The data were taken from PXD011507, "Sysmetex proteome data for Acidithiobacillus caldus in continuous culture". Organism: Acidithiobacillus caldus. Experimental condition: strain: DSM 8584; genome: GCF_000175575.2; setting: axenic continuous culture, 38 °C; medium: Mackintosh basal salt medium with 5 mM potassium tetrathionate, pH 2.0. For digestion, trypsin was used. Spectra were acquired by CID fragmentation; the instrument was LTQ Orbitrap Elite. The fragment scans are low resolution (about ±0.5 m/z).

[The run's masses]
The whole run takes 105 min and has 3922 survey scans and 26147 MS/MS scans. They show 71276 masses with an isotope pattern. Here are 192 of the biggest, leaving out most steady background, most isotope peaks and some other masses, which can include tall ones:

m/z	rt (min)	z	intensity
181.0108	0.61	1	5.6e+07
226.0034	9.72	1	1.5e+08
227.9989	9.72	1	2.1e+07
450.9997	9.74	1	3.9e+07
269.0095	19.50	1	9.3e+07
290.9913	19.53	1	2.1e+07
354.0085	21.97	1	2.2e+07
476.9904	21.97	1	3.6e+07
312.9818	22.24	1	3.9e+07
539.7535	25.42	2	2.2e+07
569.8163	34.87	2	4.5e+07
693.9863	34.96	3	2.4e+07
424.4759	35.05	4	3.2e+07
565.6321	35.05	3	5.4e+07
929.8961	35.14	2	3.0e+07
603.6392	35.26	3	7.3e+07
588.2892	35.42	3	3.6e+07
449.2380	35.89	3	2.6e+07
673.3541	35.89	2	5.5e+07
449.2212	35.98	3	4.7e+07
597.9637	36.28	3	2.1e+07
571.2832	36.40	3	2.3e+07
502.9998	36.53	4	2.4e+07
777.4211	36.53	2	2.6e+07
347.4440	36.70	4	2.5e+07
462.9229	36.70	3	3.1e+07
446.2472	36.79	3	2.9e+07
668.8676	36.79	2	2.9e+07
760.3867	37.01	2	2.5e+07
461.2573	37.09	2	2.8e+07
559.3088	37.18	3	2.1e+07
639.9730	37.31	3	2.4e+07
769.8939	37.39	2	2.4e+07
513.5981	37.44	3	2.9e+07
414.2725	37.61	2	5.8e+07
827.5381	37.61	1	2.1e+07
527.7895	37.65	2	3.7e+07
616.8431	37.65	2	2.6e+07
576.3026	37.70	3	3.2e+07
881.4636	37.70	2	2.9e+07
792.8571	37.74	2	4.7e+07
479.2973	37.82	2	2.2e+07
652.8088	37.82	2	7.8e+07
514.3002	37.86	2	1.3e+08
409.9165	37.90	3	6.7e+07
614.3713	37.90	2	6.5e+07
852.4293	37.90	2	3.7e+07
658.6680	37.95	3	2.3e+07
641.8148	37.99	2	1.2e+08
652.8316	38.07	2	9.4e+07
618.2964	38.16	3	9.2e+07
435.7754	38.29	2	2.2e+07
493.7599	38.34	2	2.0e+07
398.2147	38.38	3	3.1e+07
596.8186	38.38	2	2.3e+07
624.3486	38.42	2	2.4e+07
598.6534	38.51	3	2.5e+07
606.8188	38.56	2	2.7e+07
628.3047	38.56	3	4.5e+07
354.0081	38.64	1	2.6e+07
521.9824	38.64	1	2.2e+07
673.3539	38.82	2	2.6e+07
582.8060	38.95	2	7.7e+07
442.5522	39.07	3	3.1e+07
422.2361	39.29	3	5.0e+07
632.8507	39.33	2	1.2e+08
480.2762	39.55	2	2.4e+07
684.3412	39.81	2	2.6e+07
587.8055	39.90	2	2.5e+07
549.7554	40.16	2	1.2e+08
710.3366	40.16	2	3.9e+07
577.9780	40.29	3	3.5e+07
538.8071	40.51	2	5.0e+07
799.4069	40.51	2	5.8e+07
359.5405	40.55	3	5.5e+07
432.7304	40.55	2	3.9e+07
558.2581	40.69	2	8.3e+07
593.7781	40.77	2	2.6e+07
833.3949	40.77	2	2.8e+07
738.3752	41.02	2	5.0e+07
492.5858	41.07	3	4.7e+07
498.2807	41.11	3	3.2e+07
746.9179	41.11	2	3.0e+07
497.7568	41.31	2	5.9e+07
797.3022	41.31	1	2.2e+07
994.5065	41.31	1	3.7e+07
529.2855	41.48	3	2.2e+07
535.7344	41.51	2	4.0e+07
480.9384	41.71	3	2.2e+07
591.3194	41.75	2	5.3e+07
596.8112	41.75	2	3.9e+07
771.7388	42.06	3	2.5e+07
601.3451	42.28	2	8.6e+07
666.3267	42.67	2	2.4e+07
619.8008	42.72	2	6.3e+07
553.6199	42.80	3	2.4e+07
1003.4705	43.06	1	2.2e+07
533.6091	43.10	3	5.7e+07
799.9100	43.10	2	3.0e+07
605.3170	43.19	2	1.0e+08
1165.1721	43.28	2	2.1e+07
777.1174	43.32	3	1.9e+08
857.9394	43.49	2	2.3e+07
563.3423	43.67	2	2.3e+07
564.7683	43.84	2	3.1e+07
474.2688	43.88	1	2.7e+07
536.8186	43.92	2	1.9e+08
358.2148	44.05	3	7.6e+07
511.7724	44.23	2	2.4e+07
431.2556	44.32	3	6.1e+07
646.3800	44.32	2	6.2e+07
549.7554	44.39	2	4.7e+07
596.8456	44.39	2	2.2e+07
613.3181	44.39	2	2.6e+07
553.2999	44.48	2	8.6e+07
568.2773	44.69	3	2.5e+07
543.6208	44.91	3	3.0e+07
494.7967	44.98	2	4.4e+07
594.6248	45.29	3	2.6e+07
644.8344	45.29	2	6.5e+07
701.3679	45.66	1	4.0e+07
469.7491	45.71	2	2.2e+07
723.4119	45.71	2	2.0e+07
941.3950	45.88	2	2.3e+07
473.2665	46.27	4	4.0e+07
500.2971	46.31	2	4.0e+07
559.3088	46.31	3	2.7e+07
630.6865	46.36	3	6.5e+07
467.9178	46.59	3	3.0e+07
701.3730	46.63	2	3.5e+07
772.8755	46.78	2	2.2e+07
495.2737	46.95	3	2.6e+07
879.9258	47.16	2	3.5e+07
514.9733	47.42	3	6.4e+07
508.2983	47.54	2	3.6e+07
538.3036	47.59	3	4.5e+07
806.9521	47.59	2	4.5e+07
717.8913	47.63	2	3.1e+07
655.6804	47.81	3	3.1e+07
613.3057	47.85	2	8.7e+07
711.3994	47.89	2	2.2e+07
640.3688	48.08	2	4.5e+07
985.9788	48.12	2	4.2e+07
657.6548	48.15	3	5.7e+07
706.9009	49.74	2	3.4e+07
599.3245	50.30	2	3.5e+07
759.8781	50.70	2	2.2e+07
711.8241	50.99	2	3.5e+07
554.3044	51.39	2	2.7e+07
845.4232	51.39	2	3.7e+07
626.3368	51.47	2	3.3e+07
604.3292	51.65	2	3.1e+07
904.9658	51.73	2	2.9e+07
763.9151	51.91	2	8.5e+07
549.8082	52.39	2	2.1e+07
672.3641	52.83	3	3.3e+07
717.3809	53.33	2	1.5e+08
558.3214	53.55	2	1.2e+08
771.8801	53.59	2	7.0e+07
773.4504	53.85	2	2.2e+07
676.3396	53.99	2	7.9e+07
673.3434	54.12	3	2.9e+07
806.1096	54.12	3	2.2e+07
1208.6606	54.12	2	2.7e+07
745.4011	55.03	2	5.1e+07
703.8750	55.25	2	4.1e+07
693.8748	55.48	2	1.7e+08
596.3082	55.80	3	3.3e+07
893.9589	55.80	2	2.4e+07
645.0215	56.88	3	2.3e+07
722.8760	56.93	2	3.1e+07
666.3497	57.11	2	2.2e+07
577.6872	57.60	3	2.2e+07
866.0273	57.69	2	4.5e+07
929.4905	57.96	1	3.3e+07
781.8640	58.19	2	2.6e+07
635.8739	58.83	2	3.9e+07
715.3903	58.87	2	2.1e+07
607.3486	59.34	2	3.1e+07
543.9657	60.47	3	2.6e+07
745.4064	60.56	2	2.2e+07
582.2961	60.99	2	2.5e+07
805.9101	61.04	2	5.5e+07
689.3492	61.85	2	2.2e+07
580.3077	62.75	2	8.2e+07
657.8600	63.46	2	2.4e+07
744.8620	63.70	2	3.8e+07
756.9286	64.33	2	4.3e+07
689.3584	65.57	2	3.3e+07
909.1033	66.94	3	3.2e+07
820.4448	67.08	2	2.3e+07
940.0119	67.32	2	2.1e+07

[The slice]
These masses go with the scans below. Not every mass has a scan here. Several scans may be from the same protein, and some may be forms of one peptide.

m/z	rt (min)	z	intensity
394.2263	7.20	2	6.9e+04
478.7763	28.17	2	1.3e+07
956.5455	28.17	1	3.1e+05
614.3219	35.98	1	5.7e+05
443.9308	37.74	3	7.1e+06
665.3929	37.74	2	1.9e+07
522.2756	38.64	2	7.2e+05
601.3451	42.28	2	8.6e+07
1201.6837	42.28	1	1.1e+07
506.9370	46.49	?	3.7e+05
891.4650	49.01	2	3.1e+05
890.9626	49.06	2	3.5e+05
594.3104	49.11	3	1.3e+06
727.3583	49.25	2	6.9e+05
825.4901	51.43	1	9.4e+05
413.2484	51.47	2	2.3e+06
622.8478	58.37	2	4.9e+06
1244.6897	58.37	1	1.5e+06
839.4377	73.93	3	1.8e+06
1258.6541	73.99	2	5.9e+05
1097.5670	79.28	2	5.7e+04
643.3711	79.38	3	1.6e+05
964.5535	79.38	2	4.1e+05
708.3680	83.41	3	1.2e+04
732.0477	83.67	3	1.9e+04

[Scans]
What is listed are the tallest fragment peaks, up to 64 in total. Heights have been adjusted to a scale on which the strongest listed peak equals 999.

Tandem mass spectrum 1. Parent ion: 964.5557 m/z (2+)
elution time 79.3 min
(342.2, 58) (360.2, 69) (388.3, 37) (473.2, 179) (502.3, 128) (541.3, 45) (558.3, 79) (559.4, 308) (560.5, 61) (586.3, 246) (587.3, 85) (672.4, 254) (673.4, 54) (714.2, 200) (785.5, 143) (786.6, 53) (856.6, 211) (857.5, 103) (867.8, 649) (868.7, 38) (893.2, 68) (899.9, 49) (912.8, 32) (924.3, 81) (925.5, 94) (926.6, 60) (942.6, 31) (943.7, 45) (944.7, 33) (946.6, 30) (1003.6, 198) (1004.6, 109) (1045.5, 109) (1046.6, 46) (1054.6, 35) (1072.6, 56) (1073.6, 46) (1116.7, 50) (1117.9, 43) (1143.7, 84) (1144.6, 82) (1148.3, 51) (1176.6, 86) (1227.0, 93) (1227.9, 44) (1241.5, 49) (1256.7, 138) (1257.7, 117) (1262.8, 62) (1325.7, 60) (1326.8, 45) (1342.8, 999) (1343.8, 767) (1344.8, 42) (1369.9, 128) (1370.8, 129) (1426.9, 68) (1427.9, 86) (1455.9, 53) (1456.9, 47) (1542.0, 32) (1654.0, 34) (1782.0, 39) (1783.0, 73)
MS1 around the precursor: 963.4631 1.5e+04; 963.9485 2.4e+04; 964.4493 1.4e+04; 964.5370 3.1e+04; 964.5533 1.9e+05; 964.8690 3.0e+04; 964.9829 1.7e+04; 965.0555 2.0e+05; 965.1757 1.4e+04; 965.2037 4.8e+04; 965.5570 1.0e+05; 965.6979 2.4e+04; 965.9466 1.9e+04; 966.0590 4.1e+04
Best hit: LLDMLPELFALLGNLQK
Estimated confidence: 0.99
Runners-up: n/a
From: Uncharacterized protein (BAE27_08040, A0A1E7YMT1)
Marked peaks: y12 at 1342.8, y12 M+1 at 1343.8, y5 at 559.4, y6 at 672.4, b5 at 586.3, y8 at 856.6, y9 at 1003.6, b4 at 473.2, y7 at 785.5, b11 at 1256.7, b12 M+1 at 1370.8, b12 at 1369.9, y4 at 502.3, b11 M+1 at 1257.7, y9 M+1 at 1004.6, y8 M+1 at 857.5, b8 at 925.5, b5 M+1 at 587.3, b10 at 1143.7, a5 at 558.3, b13 at 1426.9, y5 M+1 at 560.5, b8 M+1 at 926.6, y12-NH3 at 1325.7, b3 at 342.2, b9 at 1072.6, y6 M+1 at 673.4, y13 at 1455.9, y7 M+1 at 786.6, y10 at 1116.7, y13 M+1 at 1456.9, b9 M+1 at 1073.6, y5-H2O at 541.3, y12-NH3 M+1 at 1326.8, y10 M+1 at 1117.9, b16 at 1782.0, y3 at 388.3, b9-H2O at 1054.6, b15 at 1654.0

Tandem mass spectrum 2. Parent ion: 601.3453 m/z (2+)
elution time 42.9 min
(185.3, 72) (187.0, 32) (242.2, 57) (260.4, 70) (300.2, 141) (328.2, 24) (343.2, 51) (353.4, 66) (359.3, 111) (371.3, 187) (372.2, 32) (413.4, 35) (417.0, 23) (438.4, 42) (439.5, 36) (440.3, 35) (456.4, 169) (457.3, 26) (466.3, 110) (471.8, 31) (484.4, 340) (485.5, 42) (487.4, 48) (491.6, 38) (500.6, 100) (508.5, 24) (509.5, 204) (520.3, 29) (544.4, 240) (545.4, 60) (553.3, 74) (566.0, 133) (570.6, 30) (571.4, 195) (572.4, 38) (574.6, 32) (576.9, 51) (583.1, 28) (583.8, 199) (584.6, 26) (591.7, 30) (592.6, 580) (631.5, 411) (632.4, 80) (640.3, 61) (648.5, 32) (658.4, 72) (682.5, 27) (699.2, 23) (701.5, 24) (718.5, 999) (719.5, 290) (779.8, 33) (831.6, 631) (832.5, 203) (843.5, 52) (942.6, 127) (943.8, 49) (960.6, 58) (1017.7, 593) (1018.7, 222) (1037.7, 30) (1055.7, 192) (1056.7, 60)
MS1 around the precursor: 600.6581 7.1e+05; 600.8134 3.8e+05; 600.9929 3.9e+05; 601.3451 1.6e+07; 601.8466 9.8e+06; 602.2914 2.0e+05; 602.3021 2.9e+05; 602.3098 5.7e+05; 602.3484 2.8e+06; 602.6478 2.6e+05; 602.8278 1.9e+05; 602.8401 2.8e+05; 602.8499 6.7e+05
Best hit: ALGELSSGQVLK
Estimated confidence: 0.99
Runners-up: n/a
From: Preprotein translocase subunit TatC (BAE27_00980, A0A1E7YRG2)
Marked peaks: y7 at 718.5, y8 at 831.6, y10 at 1017.7, prec-H2O++ at 592.6, y6 at 631.5, b5 at 484.4, y7 M+1 at 719.5, y5 at 544.4, y10 M+1 at 1018.7, y10++ at 509.5, y8 M+1 at 832.5, b6 at 571.4, b11 at 1055.7, b4 at 371.3, a5 at 456.4, y11++ at 566.0, b10 at 942.6, y3 at 359.3, b5-H2O at 466.3, y10-H2O++ at 500.6, y6 M+1 at 632.4, b6-H2O at 553.3, b7 at 658.4, b2 at 185.3, y2 at 260.4, b4-H2O at 353.4, b7-H2O at 640.3, y5 M+1 at 545.4, b11 M+1 at 1056.7, y9 at 960.6, b3 at 242.2, b9 at 843.5, a4 at 343.2, b10 M+1 at 943.8, y4 at 487.4, b5 M+1 at 485.5, b6 M+1 at 572.4, b4 M+1 at 372.2, b11-H2O at 1037.7, y7-NH3 at 701.5

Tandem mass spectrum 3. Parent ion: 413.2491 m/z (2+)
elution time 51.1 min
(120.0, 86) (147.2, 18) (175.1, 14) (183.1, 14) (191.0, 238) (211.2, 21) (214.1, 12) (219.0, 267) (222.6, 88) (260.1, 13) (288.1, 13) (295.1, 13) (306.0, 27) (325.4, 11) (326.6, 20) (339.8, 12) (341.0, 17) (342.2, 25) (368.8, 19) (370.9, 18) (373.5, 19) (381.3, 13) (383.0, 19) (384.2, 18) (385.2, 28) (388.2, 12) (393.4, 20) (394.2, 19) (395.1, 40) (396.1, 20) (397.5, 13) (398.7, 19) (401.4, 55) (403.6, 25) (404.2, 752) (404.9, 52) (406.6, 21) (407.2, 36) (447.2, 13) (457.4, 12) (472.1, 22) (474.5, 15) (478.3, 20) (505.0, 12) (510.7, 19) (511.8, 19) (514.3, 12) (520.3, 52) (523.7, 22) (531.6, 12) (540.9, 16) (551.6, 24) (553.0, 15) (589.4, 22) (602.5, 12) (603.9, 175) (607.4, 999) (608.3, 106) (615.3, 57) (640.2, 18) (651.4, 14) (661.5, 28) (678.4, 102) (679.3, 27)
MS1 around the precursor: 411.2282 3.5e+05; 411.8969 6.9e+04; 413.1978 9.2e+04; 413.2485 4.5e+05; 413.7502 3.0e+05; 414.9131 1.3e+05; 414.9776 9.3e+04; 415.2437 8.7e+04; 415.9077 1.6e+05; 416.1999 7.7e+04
Best hit: FASIFLK
Estimated confidence: 0.99
Runners-up: n/a
From: Uncharacterized protein (BAE27_08040, A0A1E7YMT1)
Marked peaks: y5 at 607.4, prec-H2O++ at 404.2, b2 at 219.0, a2 at 191.0, y5 M+1 at 608.3, y6 at 678.4, y4 at 520.3, y3 at 407.2, b3 at 306.0, b6 at 679.3, y5-H2O at 589.4

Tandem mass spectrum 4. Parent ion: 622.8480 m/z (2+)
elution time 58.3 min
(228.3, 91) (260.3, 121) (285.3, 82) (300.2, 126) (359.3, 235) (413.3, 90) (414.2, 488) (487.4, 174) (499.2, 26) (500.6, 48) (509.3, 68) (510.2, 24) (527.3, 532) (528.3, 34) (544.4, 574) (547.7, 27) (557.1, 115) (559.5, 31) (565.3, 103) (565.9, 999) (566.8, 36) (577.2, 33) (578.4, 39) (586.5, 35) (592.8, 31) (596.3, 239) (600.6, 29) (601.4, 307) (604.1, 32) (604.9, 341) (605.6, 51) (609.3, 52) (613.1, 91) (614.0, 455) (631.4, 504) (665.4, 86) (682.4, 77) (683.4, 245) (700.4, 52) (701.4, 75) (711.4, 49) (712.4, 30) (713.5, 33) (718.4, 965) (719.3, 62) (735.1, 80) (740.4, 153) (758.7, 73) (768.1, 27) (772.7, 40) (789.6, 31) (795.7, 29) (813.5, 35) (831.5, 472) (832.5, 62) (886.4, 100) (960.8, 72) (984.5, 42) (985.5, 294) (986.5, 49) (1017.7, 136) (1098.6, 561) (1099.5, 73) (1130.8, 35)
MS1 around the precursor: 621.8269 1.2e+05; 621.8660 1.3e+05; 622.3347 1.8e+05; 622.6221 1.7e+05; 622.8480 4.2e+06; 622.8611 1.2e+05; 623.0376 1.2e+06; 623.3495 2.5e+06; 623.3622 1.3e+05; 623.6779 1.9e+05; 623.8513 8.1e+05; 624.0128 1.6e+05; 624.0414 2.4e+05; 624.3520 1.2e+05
Against scan 2, the neutral mass is about 43.01 Da heavier. Shared peaks include that scan's y3, y4, y5, y6, y7, y8, y10 and y11++. Moved by the same mass: that scan's b2 to 228.3, b3 to 285.3, b4 to 414.2, b5 to 527.3, b9 to 886.4.
Best hit: (+43.01)-ALGELSSGQVLK
Estimated confidence: 0.90
Runners-up: n/a
From: Preprotein translocase subunit TatC (BAE27_00980, A0A1E7YRG2)
Marked peaks: y11++ at 565.9, y7 at 718.4, y5 at 544.4, b11 at 1098.6, b5 at 527.3, y6 at 631.4, b4 at 414.2, y8 at 831.5, prec-H2O++ at 614.0, b10 at 985.5, b7-H2O at 683.4, b6-H2O at 596.3, y3 at 359.3, y4 at 487.4, b8-H2O at 740.4, y10 at 1017.7, y2 at 260.3, y11-H2O++ at 557.1, b9 at 886.4, b2 at 228.3, b3 at 285.3, b11 M+1 at 1099.5, y8 M+1 at 832.5, y7 M+1 at 719.3, y7-H2O at 700.4, b10 M+1 at 986.5, y8-H2O at 813.5, b5 M+1 at 528.3, a5 at 499.2

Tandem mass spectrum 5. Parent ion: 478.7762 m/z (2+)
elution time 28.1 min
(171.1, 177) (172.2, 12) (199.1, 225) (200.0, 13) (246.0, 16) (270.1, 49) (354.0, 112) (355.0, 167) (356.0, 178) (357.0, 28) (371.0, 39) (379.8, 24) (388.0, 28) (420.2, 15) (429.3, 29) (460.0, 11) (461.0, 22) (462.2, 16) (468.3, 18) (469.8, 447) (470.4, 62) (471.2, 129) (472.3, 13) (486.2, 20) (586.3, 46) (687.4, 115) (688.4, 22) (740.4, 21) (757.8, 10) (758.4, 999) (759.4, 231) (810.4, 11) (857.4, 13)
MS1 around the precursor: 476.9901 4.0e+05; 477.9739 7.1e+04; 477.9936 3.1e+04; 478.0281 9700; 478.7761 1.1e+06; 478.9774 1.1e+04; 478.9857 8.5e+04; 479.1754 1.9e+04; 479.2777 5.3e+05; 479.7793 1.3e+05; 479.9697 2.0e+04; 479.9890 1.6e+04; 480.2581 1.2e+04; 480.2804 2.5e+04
Best hit: VVATDPGAVK
Estimated confidence: 0.99
Runners-up: n/a
From: Preprotein translocase subunit TatC (BAE27_00980, A0A1E7YRG2)
Marked peaks: y8 at 758.4, prec-H2O++ at 469.8, y8 M+1 at 759.4, b2 at 199.1, a2 at 171.1, y5 at 471.2, y7 at 687.4, b3 at 270.1, y6 at 586.3, y9++ at 429.3, y8++ at 379.8, y7 M+1 at 688.4, y8-H2O at 740.4, b5 at 486.2, y5 M+1 at 472.3, b9 at 810.4

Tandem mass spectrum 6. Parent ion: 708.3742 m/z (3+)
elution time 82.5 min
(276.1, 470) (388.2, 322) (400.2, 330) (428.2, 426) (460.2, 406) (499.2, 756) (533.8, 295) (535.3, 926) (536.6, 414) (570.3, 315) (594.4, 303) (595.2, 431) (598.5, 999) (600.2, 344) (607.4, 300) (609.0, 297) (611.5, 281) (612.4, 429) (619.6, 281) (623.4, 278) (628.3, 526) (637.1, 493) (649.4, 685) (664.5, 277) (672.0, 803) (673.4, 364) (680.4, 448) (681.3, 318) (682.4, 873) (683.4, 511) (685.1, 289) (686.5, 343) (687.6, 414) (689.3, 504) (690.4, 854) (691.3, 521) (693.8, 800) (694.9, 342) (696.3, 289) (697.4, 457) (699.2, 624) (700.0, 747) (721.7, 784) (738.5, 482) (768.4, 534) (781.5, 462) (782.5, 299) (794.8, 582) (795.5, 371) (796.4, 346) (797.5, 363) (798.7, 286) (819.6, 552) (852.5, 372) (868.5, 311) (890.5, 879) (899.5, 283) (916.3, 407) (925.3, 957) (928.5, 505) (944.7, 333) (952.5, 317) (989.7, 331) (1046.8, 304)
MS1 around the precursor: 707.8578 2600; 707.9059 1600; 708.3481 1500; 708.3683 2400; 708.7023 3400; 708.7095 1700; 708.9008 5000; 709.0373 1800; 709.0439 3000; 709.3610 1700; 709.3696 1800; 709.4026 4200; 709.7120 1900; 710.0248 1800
Best hit: NPLLDQAEAGGEFVFFIQK
Estimated confidence: 0.90
Runners-up: n/a
From: Preprotein translocase subunit TatC (BAE27_00980, A0A1E7YRG2)
Marked peaks: b12++ at 598.5, b17++ at 925.3, y4 at 535.3, y5 at 682.4, b13++ at 672.0, b14++ or y13++ at 721.7, b15++ at 794.8, y5 M+1 at 683.4, y7 at 928.5, y6 at 781.5, y12++ at 686.5, y3 at 388.2, b9 at 952.5, b16++ at 868.5, y6 M+1 at 782.5, b11++ at 533.8, y5-H2O or b6-NH3 at 664.5

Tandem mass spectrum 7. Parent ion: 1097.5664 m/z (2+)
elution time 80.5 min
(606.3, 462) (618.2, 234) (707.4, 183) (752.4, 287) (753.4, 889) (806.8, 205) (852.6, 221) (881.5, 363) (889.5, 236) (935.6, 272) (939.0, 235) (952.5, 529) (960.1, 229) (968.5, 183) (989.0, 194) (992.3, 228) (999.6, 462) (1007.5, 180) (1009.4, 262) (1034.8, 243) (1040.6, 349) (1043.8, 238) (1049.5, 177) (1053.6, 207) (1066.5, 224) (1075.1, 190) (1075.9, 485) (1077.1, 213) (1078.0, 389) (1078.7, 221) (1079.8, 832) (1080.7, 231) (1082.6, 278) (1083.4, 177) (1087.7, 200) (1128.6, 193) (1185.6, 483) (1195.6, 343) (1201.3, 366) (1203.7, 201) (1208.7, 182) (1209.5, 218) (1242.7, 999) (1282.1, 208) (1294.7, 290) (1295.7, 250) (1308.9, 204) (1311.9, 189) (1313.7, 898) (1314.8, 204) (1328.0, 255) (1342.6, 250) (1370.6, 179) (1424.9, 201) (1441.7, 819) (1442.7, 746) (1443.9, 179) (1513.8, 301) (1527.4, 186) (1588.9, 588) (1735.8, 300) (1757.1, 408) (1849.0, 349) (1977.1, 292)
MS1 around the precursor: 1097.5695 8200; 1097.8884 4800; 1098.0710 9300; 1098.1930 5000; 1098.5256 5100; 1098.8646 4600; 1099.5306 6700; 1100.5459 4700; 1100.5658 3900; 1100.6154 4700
Compared with scan 6, this peptide measures about 71.02 Da heavier. Shared peaks include that scan's b9. Shifted by that mass: scan 6's y4 to 606.3 (y5 here), y5 to 753.4 (y6 here), y6 to 852.6 (y7 here), y7 to 999.6 (y8 here).
Best hit: NPLLDQAEAGGEFVFFIQKA
Estimated confidence: 0.99
Runners-up: n/a
From: Preprotein translocase subunit TatC (BAE27_00980, A0A1E7YRG2)
Marked peaks: y11 at 1242.7, y12 at 1313.7, y6 at 753.4, b14 at 1441.7, y13 at 1442.7, b15 at 1588.9, b9 at 952.5, y10 at 1185.6, y8 at 999.6, y5 at 606.3, b8 at 881.5, b17 at 1849.0, y19++ at 1040.6, b12 at 1195.6, y14 at 1513.8, b16 at 1735.8, b18 at 1977.1, b7 at 752.4, y17++ at 935.6, b10 at 1009.4, b13 at 1342.6, y18++ or b10-NH3 at 992.3, b11 at 1066.5, y7 at 852.6, y12 M+1 at 1314.8, y9 at 1128.6, y13 M+1 at 1443.9, b11-NH3 at 1049.5

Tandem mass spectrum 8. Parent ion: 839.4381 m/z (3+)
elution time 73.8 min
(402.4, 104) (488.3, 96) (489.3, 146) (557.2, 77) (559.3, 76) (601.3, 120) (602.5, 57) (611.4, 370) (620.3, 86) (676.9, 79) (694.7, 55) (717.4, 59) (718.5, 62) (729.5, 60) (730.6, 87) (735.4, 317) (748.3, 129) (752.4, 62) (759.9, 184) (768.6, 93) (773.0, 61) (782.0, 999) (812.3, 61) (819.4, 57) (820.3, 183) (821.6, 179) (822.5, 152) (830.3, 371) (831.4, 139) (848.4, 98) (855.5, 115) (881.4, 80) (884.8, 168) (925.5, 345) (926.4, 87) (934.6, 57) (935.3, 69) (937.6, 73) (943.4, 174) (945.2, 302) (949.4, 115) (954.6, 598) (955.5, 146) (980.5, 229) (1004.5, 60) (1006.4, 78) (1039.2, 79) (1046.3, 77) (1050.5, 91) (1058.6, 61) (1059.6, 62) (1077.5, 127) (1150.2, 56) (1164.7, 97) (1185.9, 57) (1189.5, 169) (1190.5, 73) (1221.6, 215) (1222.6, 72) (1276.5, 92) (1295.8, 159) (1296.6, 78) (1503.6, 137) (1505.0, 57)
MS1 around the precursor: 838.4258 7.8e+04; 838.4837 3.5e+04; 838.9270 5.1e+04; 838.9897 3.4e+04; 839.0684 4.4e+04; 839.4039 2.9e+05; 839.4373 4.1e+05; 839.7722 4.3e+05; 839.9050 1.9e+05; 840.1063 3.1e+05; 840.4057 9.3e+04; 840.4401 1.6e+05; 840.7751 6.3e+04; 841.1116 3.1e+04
Best hit: VNLVMAQVVPLMPSDQAFASGVDK
Estimated confidence: 0.90
Runners-up: n/a
From: Uncharacterized protein (BAE27_08040, A0A1E7YMT1)
Marked peaks: y15++ at 782.0, b9 at 954.6, y12++ at 611.4, y18++ at 945.2, y19++ at 980.5, y12 at 1221.6, b12 at 1295.8, b9 M+1 at 955.5, b8 at 855.5, b11 at 1164.7, y5-NH3 at 488.3, b20++ at 1050.5, y13++ at 676.9, b12 M+1 at 1296.6, b5 at 557.2, y20++ at 1046.3, y6-NH3 at 559.3, b9-NH3 at 937.6, y12 M+1 at 1222.6, y15-H2O++ at 773.0, b23++ at 1185.9

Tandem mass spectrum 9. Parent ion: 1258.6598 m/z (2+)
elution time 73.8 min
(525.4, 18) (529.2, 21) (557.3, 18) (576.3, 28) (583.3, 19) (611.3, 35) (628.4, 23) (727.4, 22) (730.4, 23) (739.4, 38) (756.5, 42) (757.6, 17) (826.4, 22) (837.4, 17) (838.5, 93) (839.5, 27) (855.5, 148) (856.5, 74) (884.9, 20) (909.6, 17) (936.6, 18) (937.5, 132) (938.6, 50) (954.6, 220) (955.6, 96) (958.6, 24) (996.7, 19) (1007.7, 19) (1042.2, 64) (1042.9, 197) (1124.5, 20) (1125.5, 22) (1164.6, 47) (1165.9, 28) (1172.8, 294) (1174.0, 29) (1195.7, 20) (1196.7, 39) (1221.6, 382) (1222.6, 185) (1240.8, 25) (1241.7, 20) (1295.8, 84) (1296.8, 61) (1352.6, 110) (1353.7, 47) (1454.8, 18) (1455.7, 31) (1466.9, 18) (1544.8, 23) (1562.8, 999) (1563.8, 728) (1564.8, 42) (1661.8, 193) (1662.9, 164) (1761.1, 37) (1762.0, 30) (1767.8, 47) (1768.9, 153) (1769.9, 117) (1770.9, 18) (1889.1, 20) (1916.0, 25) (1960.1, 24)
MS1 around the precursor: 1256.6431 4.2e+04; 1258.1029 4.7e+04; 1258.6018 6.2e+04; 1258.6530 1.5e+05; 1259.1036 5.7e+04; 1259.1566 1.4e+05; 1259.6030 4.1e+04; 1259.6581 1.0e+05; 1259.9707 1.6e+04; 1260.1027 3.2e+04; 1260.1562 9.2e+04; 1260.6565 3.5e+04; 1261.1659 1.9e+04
The same neutral mass as scan 8, in a different charge state and at about the same time. Shared peaks include scan 8's b8, b9, b11, b12 and y12.
Best hit: VNLVMAQVVPLMPSDQAFASGVDK
Estimated confidence: 0.90
Runners-up: n/a
From: Uncharacterized protein (BAE27_08040, A0A1E7YMT1)
Marked peaks: y15 at 1562.8, y15 M+1 at 1563.8, y12 at 1221.6, b9 at 954.6, y16 at 1661.8, y12 M+1 at 1222.6, y16 M+1 at 1662.9, b8 at 855.5, b9-NH3 at 937.5, y13 at 1352.6, b9 M+1 at 955.6, b8-NH3 at 838.5, b12 at 1295.8, b8 M+1 at 856.5, b12 M+1 at 1296.8, b9-NH3 M+1 at 938.6, b11 at 1164.6, y13 M+1 at 1353.7, b7 at 756.5, b7-NH3 at 739.4, b6-NH3 at 611.3, y6 at 576.3, b8-NH3 M+1 at 839.5, y19 at 1960.1, b6 at 628.4, y15-H2O at 1544.8, a5 at 529.2, y11 at 1124.5, b9-H2O at 936.6, b7 M+1 at 757.6

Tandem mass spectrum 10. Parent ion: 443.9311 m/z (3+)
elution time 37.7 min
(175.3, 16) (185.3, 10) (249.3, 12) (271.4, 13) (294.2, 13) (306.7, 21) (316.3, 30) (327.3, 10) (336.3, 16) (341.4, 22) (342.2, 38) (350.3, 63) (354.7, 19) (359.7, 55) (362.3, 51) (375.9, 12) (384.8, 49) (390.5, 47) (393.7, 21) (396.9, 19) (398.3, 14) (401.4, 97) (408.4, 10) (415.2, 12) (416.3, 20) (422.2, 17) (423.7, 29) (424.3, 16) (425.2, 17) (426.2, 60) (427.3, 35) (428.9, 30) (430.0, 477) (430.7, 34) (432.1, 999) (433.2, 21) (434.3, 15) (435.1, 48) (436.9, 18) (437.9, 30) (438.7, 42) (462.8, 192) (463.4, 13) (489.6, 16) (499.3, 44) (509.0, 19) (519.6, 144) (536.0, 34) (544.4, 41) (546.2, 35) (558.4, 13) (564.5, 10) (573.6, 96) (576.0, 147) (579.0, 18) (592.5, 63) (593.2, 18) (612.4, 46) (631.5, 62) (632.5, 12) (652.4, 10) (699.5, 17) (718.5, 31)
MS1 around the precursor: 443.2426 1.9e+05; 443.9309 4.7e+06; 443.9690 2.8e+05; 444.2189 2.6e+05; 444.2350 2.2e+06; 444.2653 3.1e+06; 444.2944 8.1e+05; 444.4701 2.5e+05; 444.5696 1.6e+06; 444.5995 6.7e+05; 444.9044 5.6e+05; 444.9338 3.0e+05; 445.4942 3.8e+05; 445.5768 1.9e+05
Relative to scan 2, the neutral mass is about 128.10 Da heavier. Shared peaks include scan 2's y5, y6 and y7. Shifted by that mass: scan 2's b4 to 499.3 (b5 here), b5 to 612.4 (b6 here).
Best hit: KALGELSSGQVLK
Estimated confidence: 0.99
Runners-up: n/a
From: Preprotein translocase subunit TatC (BAE27_00980, A0A1E7YRG2)
Marked peaks: b7++ at 350.3, y6 at 631.5, y7++ at 359.7, b6 at 612.4, b5 at 499.3, y5 at 544.4, b11++ at 536.0, y7 at 718.5, y6++ at 316.3, b8++ at 393.7, y8++ at 416.3, y6 M+1 at 632.5

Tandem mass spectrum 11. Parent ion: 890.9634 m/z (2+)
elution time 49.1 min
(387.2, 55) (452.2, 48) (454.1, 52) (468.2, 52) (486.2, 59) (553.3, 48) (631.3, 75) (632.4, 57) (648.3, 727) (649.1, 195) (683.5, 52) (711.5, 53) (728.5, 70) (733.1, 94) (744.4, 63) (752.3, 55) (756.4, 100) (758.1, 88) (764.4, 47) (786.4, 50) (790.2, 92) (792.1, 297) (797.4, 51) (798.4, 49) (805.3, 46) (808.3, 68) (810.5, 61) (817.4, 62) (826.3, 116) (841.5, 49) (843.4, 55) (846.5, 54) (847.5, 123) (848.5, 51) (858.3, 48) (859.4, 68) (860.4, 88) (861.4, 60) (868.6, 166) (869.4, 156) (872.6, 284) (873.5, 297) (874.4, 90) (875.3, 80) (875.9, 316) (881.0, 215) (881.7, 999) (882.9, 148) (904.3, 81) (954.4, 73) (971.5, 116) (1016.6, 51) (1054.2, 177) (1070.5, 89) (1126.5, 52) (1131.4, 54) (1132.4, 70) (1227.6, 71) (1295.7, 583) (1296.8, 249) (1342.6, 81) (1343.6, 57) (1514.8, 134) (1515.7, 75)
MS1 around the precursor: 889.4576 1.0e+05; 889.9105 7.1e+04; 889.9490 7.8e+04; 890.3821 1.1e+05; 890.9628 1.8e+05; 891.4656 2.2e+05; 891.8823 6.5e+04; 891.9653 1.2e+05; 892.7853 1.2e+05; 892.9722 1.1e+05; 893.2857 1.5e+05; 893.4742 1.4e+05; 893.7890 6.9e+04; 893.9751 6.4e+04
Against scan 5, this peptide measures about 824.37 Da heavier. Shared peaks include scan 5's b5 and b9. Moved by the same mass, divided by the ion's charge: scan 5's y5 to 1295.7 (y12 here), y8++ to 792.1 (y15++ here), y9++ to 841.5 (y16++ here).
Best hit: VVATDPGAVKDFEAFSK
Estimated confidence: 0.99
Runners-up: n/a
From: Preprotein translocase subunit TatC (BAE27_00980, A0A1E7YRG2)
Marked peaks: prec-H2O++ at 881.7, y12++ at 648.3, y12 at 1295.7, y15++ at 792.1, y12 M+1 at 1296.8, y7-NH3 at 826.3, y8 at 971.5, y14++ at 756.4, y9 at 1070.5, y8-NH3 at 954.4, y6 at 728.5, b9 at 810.5, b5 at 486.2, y7 at 843.4, b5-H2O at 468.2, y16++ at 841.5, y4 at 452.2

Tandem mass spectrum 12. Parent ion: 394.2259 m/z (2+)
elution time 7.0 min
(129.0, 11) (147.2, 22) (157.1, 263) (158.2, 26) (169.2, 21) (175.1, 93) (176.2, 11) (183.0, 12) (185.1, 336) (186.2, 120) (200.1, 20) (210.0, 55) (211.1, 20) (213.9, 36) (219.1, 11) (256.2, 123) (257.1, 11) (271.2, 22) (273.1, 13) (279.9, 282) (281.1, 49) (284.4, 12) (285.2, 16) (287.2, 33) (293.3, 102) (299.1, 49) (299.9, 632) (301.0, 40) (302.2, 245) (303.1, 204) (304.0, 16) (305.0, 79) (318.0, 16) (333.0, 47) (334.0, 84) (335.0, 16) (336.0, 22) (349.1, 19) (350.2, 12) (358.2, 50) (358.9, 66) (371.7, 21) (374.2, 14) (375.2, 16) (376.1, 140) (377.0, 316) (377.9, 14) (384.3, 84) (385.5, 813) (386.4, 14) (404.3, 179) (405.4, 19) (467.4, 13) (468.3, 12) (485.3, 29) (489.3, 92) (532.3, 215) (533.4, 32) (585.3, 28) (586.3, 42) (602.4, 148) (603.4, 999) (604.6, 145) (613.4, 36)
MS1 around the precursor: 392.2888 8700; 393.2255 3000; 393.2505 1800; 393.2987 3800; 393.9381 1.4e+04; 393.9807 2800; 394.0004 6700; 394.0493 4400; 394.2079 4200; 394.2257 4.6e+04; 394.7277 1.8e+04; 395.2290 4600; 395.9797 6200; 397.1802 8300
Best hit: ALAQTQR
Estimated confidence: 0.99
Runners-up: n/a
From: Uncharacterized protein (BAE27_08040, A0A1E7YMT1)
Marked peaks: y5 at 603.4, prec-H2O++ at 385.5, b2 at 185.1, y1-H2O or a2 at 157.1, y5++ at 302.2, y4 at 532.3, y3 at 404.3, y5 M+1 at 604.6, b3 at 256.2, y5-H2O++ at 293.3, y1 at 175.1, b4 at 384.3, y5-NH3 at 586.3, b6 at 613.4, y4 M+1 at 533.4, b5 at 485.3, y3 M+1 at 405.4

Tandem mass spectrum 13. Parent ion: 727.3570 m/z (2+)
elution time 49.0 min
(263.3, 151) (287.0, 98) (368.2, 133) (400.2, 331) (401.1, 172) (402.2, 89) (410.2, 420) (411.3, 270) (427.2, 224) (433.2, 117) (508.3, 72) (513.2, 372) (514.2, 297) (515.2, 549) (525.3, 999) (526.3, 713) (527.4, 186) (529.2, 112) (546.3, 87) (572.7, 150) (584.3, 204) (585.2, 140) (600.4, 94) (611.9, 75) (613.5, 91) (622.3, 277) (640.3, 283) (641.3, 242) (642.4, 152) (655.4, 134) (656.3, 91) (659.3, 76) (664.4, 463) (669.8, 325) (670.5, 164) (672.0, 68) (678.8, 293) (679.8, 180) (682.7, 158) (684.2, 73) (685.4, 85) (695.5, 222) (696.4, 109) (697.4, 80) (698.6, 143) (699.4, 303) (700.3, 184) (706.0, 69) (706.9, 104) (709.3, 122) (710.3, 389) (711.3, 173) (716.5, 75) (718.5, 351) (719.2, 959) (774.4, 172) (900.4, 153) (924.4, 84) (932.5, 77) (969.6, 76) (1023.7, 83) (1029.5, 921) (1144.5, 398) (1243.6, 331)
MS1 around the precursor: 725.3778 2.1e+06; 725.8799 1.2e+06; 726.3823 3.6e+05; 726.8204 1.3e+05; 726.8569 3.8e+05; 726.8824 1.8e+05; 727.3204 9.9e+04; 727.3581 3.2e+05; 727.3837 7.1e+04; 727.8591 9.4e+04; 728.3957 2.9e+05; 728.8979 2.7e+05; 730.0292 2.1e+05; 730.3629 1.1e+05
Best hit: no confident match

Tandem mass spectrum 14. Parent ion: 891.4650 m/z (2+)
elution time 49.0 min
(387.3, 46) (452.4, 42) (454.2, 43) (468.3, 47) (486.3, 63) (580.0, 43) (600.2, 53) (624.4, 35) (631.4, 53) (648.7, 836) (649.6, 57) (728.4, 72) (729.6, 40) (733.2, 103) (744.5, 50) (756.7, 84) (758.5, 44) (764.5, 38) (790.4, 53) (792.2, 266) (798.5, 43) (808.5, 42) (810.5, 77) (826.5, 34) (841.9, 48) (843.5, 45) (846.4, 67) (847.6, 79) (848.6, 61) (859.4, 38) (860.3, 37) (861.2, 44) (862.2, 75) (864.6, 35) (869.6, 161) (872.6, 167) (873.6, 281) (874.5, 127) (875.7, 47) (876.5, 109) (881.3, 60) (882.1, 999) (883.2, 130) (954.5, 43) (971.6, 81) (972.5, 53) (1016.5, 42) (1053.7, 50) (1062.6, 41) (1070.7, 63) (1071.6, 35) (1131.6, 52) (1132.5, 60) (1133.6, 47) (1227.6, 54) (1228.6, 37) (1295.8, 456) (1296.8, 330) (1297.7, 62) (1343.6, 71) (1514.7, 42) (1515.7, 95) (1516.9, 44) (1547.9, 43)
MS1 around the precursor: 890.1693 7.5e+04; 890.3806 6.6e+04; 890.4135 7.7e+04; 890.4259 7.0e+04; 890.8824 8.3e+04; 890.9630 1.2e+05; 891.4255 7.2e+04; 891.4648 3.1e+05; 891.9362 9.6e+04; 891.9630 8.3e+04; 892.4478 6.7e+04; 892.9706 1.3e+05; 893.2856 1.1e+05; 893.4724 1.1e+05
Best hit: VVATDPGAVKDFEAFSK with an M+1 precursor
Estimated confidence: 0.99
Runners-up: n/a
From: Preprotein translocase subunit TatC (BAE27_00980, A0A1E7YRG2)
Marked peaks: prec-H2O++ at 882.1, y12++ at 648.7, y12 at 1295.8, y12 M+1 at 1296.8, y15++ at 792.2, y14++ at 756.7, y8 at 971.6, b9 at 810.5, y6 at 728.4, y9 at 1070.7, b5 at 486.3, y8 M+1 at 972.5, b11 at 1053.7, b5-H2O at 468.3, y7 at 843.5, b15 at 1547.9, y8-NH3 at 954.5, y4 at 452.4, y6 M+1 at 729.6, y9 M+1 at 1071.6, y7-NH3 at 826.5

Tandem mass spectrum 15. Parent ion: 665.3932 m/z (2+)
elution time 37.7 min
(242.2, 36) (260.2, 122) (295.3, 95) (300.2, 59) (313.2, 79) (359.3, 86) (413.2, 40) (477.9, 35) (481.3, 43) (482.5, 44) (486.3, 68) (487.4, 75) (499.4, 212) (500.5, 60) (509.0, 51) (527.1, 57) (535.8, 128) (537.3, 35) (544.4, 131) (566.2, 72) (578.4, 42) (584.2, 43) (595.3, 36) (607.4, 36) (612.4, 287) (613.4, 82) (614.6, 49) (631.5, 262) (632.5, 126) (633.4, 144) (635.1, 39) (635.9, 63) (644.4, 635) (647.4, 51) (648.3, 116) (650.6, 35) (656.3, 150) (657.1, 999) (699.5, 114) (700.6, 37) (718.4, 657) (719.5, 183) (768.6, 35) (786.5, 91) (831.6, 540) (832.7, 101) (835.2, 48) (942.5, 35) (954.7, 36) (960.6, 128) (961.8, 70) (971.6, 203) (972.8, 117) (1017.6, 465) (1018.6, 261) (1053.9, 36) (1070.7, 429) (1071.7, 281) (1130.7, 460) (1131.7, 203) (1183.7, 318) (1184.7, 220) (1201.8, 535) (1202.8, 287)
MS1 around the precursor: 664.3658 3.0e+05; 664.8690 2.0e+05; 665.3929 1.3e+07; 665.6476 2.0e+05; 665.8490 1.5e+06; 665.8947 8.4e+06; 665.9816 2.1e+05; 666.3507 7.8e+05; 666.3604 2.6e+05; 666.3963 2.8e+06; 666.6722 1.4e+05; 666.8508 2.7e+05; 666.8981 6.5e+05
Same neutral mass as scan 10, at another charge and at about the same time. The peaks in common include scan 10's b5, b6, y5, y6 and y7.
Best hit: KALGELSSGQVLK
Estimated confidence: 0.99
Runners-up: n/a
From: Preprotein translocase subunit TatC (BAE27_00980, A0A1E7YRG2)
Marked peaks: y7 at 718.4, y8 at 831.6, y12 at 1201.8, y10 at 1017.6, y11 at 1130.7, b11 at 1070.7, b12 at 1183.7, y12 M+1 at 1202.8, b6 at 612.4, b11 M+1 at 1071.7, y6 at 631.5, y10 M+1 at 1018.6, b5 at 499.4, y11 M+1 at 1131.7, b10 at 971.6, y7 M+1 at 719.5, prec-H2O++ at 656.3, y5 at 544.4, y9 at 960.6, y6 M+1 at 632.5, y2 at 260.2, b10 M+1 at 972.8, b7 at 699.5, y8 M+1 at 832.7, b3-H2O at 295.3, b8 at 786.5, y3 at 359.3, b3 at 313.2, y4 at 487.4, b10++ at 486.3, b5 M+1 at 500.5, b5-NH3 at 482.5, b5-H2O at 481.3, b10-NH3 at 954.7, b6-NH3 at 595.3, y2-H2O at 242.2, y9-H2O at 942.5, b8-H2O at 768.6

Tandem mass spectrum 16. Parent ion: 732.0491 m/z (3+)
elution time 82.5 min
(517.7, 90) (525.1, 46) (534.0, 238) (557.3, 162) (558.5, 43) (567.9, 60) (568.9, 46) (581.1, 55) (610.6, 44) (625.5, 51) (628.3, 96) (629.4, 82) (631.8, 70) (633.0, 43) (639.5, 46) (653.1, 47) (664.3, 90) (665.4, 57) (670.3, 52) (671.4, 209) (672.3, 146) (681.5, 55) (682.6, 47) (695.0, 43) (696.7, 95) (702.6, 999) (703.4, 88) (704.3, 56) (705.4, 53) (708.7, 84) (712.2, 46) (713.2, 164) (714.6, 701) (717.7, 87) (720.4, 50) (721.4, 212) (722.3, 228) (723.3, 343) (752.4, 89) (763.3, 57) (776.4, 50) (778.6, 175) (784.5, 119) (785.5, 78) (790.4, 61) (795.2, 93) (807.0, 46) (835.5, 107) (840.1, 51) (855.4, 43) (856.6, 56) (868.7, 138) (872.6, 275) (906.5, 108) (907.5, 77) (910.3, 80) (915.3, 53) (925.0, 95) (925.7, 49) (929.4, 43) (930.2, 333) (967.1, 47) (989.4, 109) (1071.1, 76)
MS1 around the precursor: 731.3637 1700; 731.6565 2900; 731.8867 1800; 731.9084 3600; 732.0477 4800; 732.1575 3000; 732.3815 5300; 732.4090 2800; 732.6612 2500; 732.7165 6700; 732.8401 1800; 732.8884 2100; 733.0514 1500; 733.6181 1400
Relative to scan 6, the neutral mass is about 71.02 Da heavier. Shared peaks include scan 6's b11++, b15++, b16++ and b17++. Moved by the same mass, divided by the ion's charge: that scan's y12++ to 722.3 (y13++ here).
Best hit: NPLLDQAEAGGEFVFFIQKA
Estimated confidence: 0.60
Runners-up: none of these - 0.40
From: Preprotein translocase subunit TatC (BAE27_00980, A0A1E7YRG2), if the peptide is right
Marked peaks: b11++ at 534.0, y13++ at 722.3, b14++ at 721.4, b16++ at 868.7, b18++ at 989.4, y7-NH3 at 835.5, b17++ at 925.0, b15++ at 795.2, b6-NH3 at 664.3, b7 at 752.4, b6 at 681.5

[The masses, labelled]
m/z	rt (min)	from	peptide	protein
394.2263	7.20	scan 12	ALAQTQR	Uncharacterized protein (A0A1E7YMT1)
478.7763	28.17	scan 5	VVATDPGAVK	Preprotein translocase subunit TatC (A0A1E7YRG2)
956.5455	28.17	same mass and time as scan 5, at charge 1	VVATDPGAVK	Preprotein translocase subunit TatC (A0A1E7YRG2)
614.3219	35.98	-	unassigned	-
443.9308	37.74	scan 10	KALGELSSGQVLK	Preprotein translocase subunit TatC (A0A1E7YRG2)
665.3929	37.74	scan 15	KALGELSSGQVLK	Preprotein translocase subunit TatC (A0A1E7YRG2)
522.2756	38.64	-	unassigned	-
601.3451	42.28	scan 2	ALGELSSGQVLK	Preprotein translocase subunit TatC (A0A1E7YRG2)
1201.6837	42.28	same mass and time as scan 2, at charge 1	ALGELSSGQVLK	Preprotein translocase subunit TatC (A0A1E7YRG2)
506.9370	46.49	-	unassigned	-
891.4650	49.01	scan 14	VVATDPGAVKDFEAFSK with an M+1 precursor	Preprotein translocase subunit TatC (A0A1E7YRG2)
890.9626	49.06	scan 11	VVATDPGAVKDFEAFSK	Preprotein translocase subunit TatC (A0A1E7YRG2)
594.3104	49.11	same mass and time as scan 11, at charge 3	VVATDPGAVKDFEAFSK	Preprotein translocase subunit TatC (A0A1E7YRG2)
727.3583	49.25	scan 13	unassigned	-
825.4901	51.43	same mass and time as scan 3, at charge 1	FASIFLK	Uncharacterized protein (A0A1E7YMT1)
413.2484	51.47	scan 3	FASIFLK	Uncharacterized protein (A0A1E7YMT1)
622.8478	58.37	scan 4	(+43.01)-ALGELSSGQVLK	Preprotein translocase subunit TatC (A0A1E7YRG2)
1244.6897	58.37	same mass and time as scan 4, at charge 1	(+43.01)-ALGELSSGQVLK	Preprotein translocase subunit TatC (A0A1E7YRG2)
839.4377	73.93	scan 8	VNLVMAQVVPLMPSDQAFASGVDK	Uncharacterized protein (A0A1E7YMT1)
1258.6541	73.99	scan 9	VNLVMAQVVPLMPSDQAFASGVDK	Uncharacterized protein (A0A1E7YMT1)
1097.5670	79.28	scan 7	NPLLDQAEAGGEFVFFIQKA	Preprotein translocase subunit TatC (A0A1E7YRG2)
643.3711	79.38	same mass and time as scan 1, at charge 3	LLDMLPELFALLGNLQK	Uncharacterized protein (A0A1E7YMT1)
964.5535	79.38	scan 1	LLDMLPELFALLGNLQK	Uncharacterized protein (A0A1E7YMT1)
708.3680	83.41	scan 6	NPLLDQAEAGGEFVFFIQK	Preprotein translocase subunit TatC (A0A1E7YRG2)
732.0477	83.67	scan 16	NPLLDQAEAGGEFVFFIQKA (uncertain)	Preprotein translocase subunit TatC (A0A1E7YRG2), if the peptide is right

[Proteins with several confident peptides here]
- Scans 1, 3, 8, 9 and 12: 4 peptides of Uncharacterized protein (BAE27_08040, A0A1E7YMT1). These scans cover residues 465-481, 488-511, 515-521 and 555-561 of its 567 residues.
- Scans 2, 4, 5, 6, 7, 10, 11, 14 and 15: 6 peptides of Preprotein translocase subunit TatC (BAE27_00980, A0A1E7YRG2). These scans cover residues 24-53 and 57-76 of its 76 residues. Scan 16 may belong here too.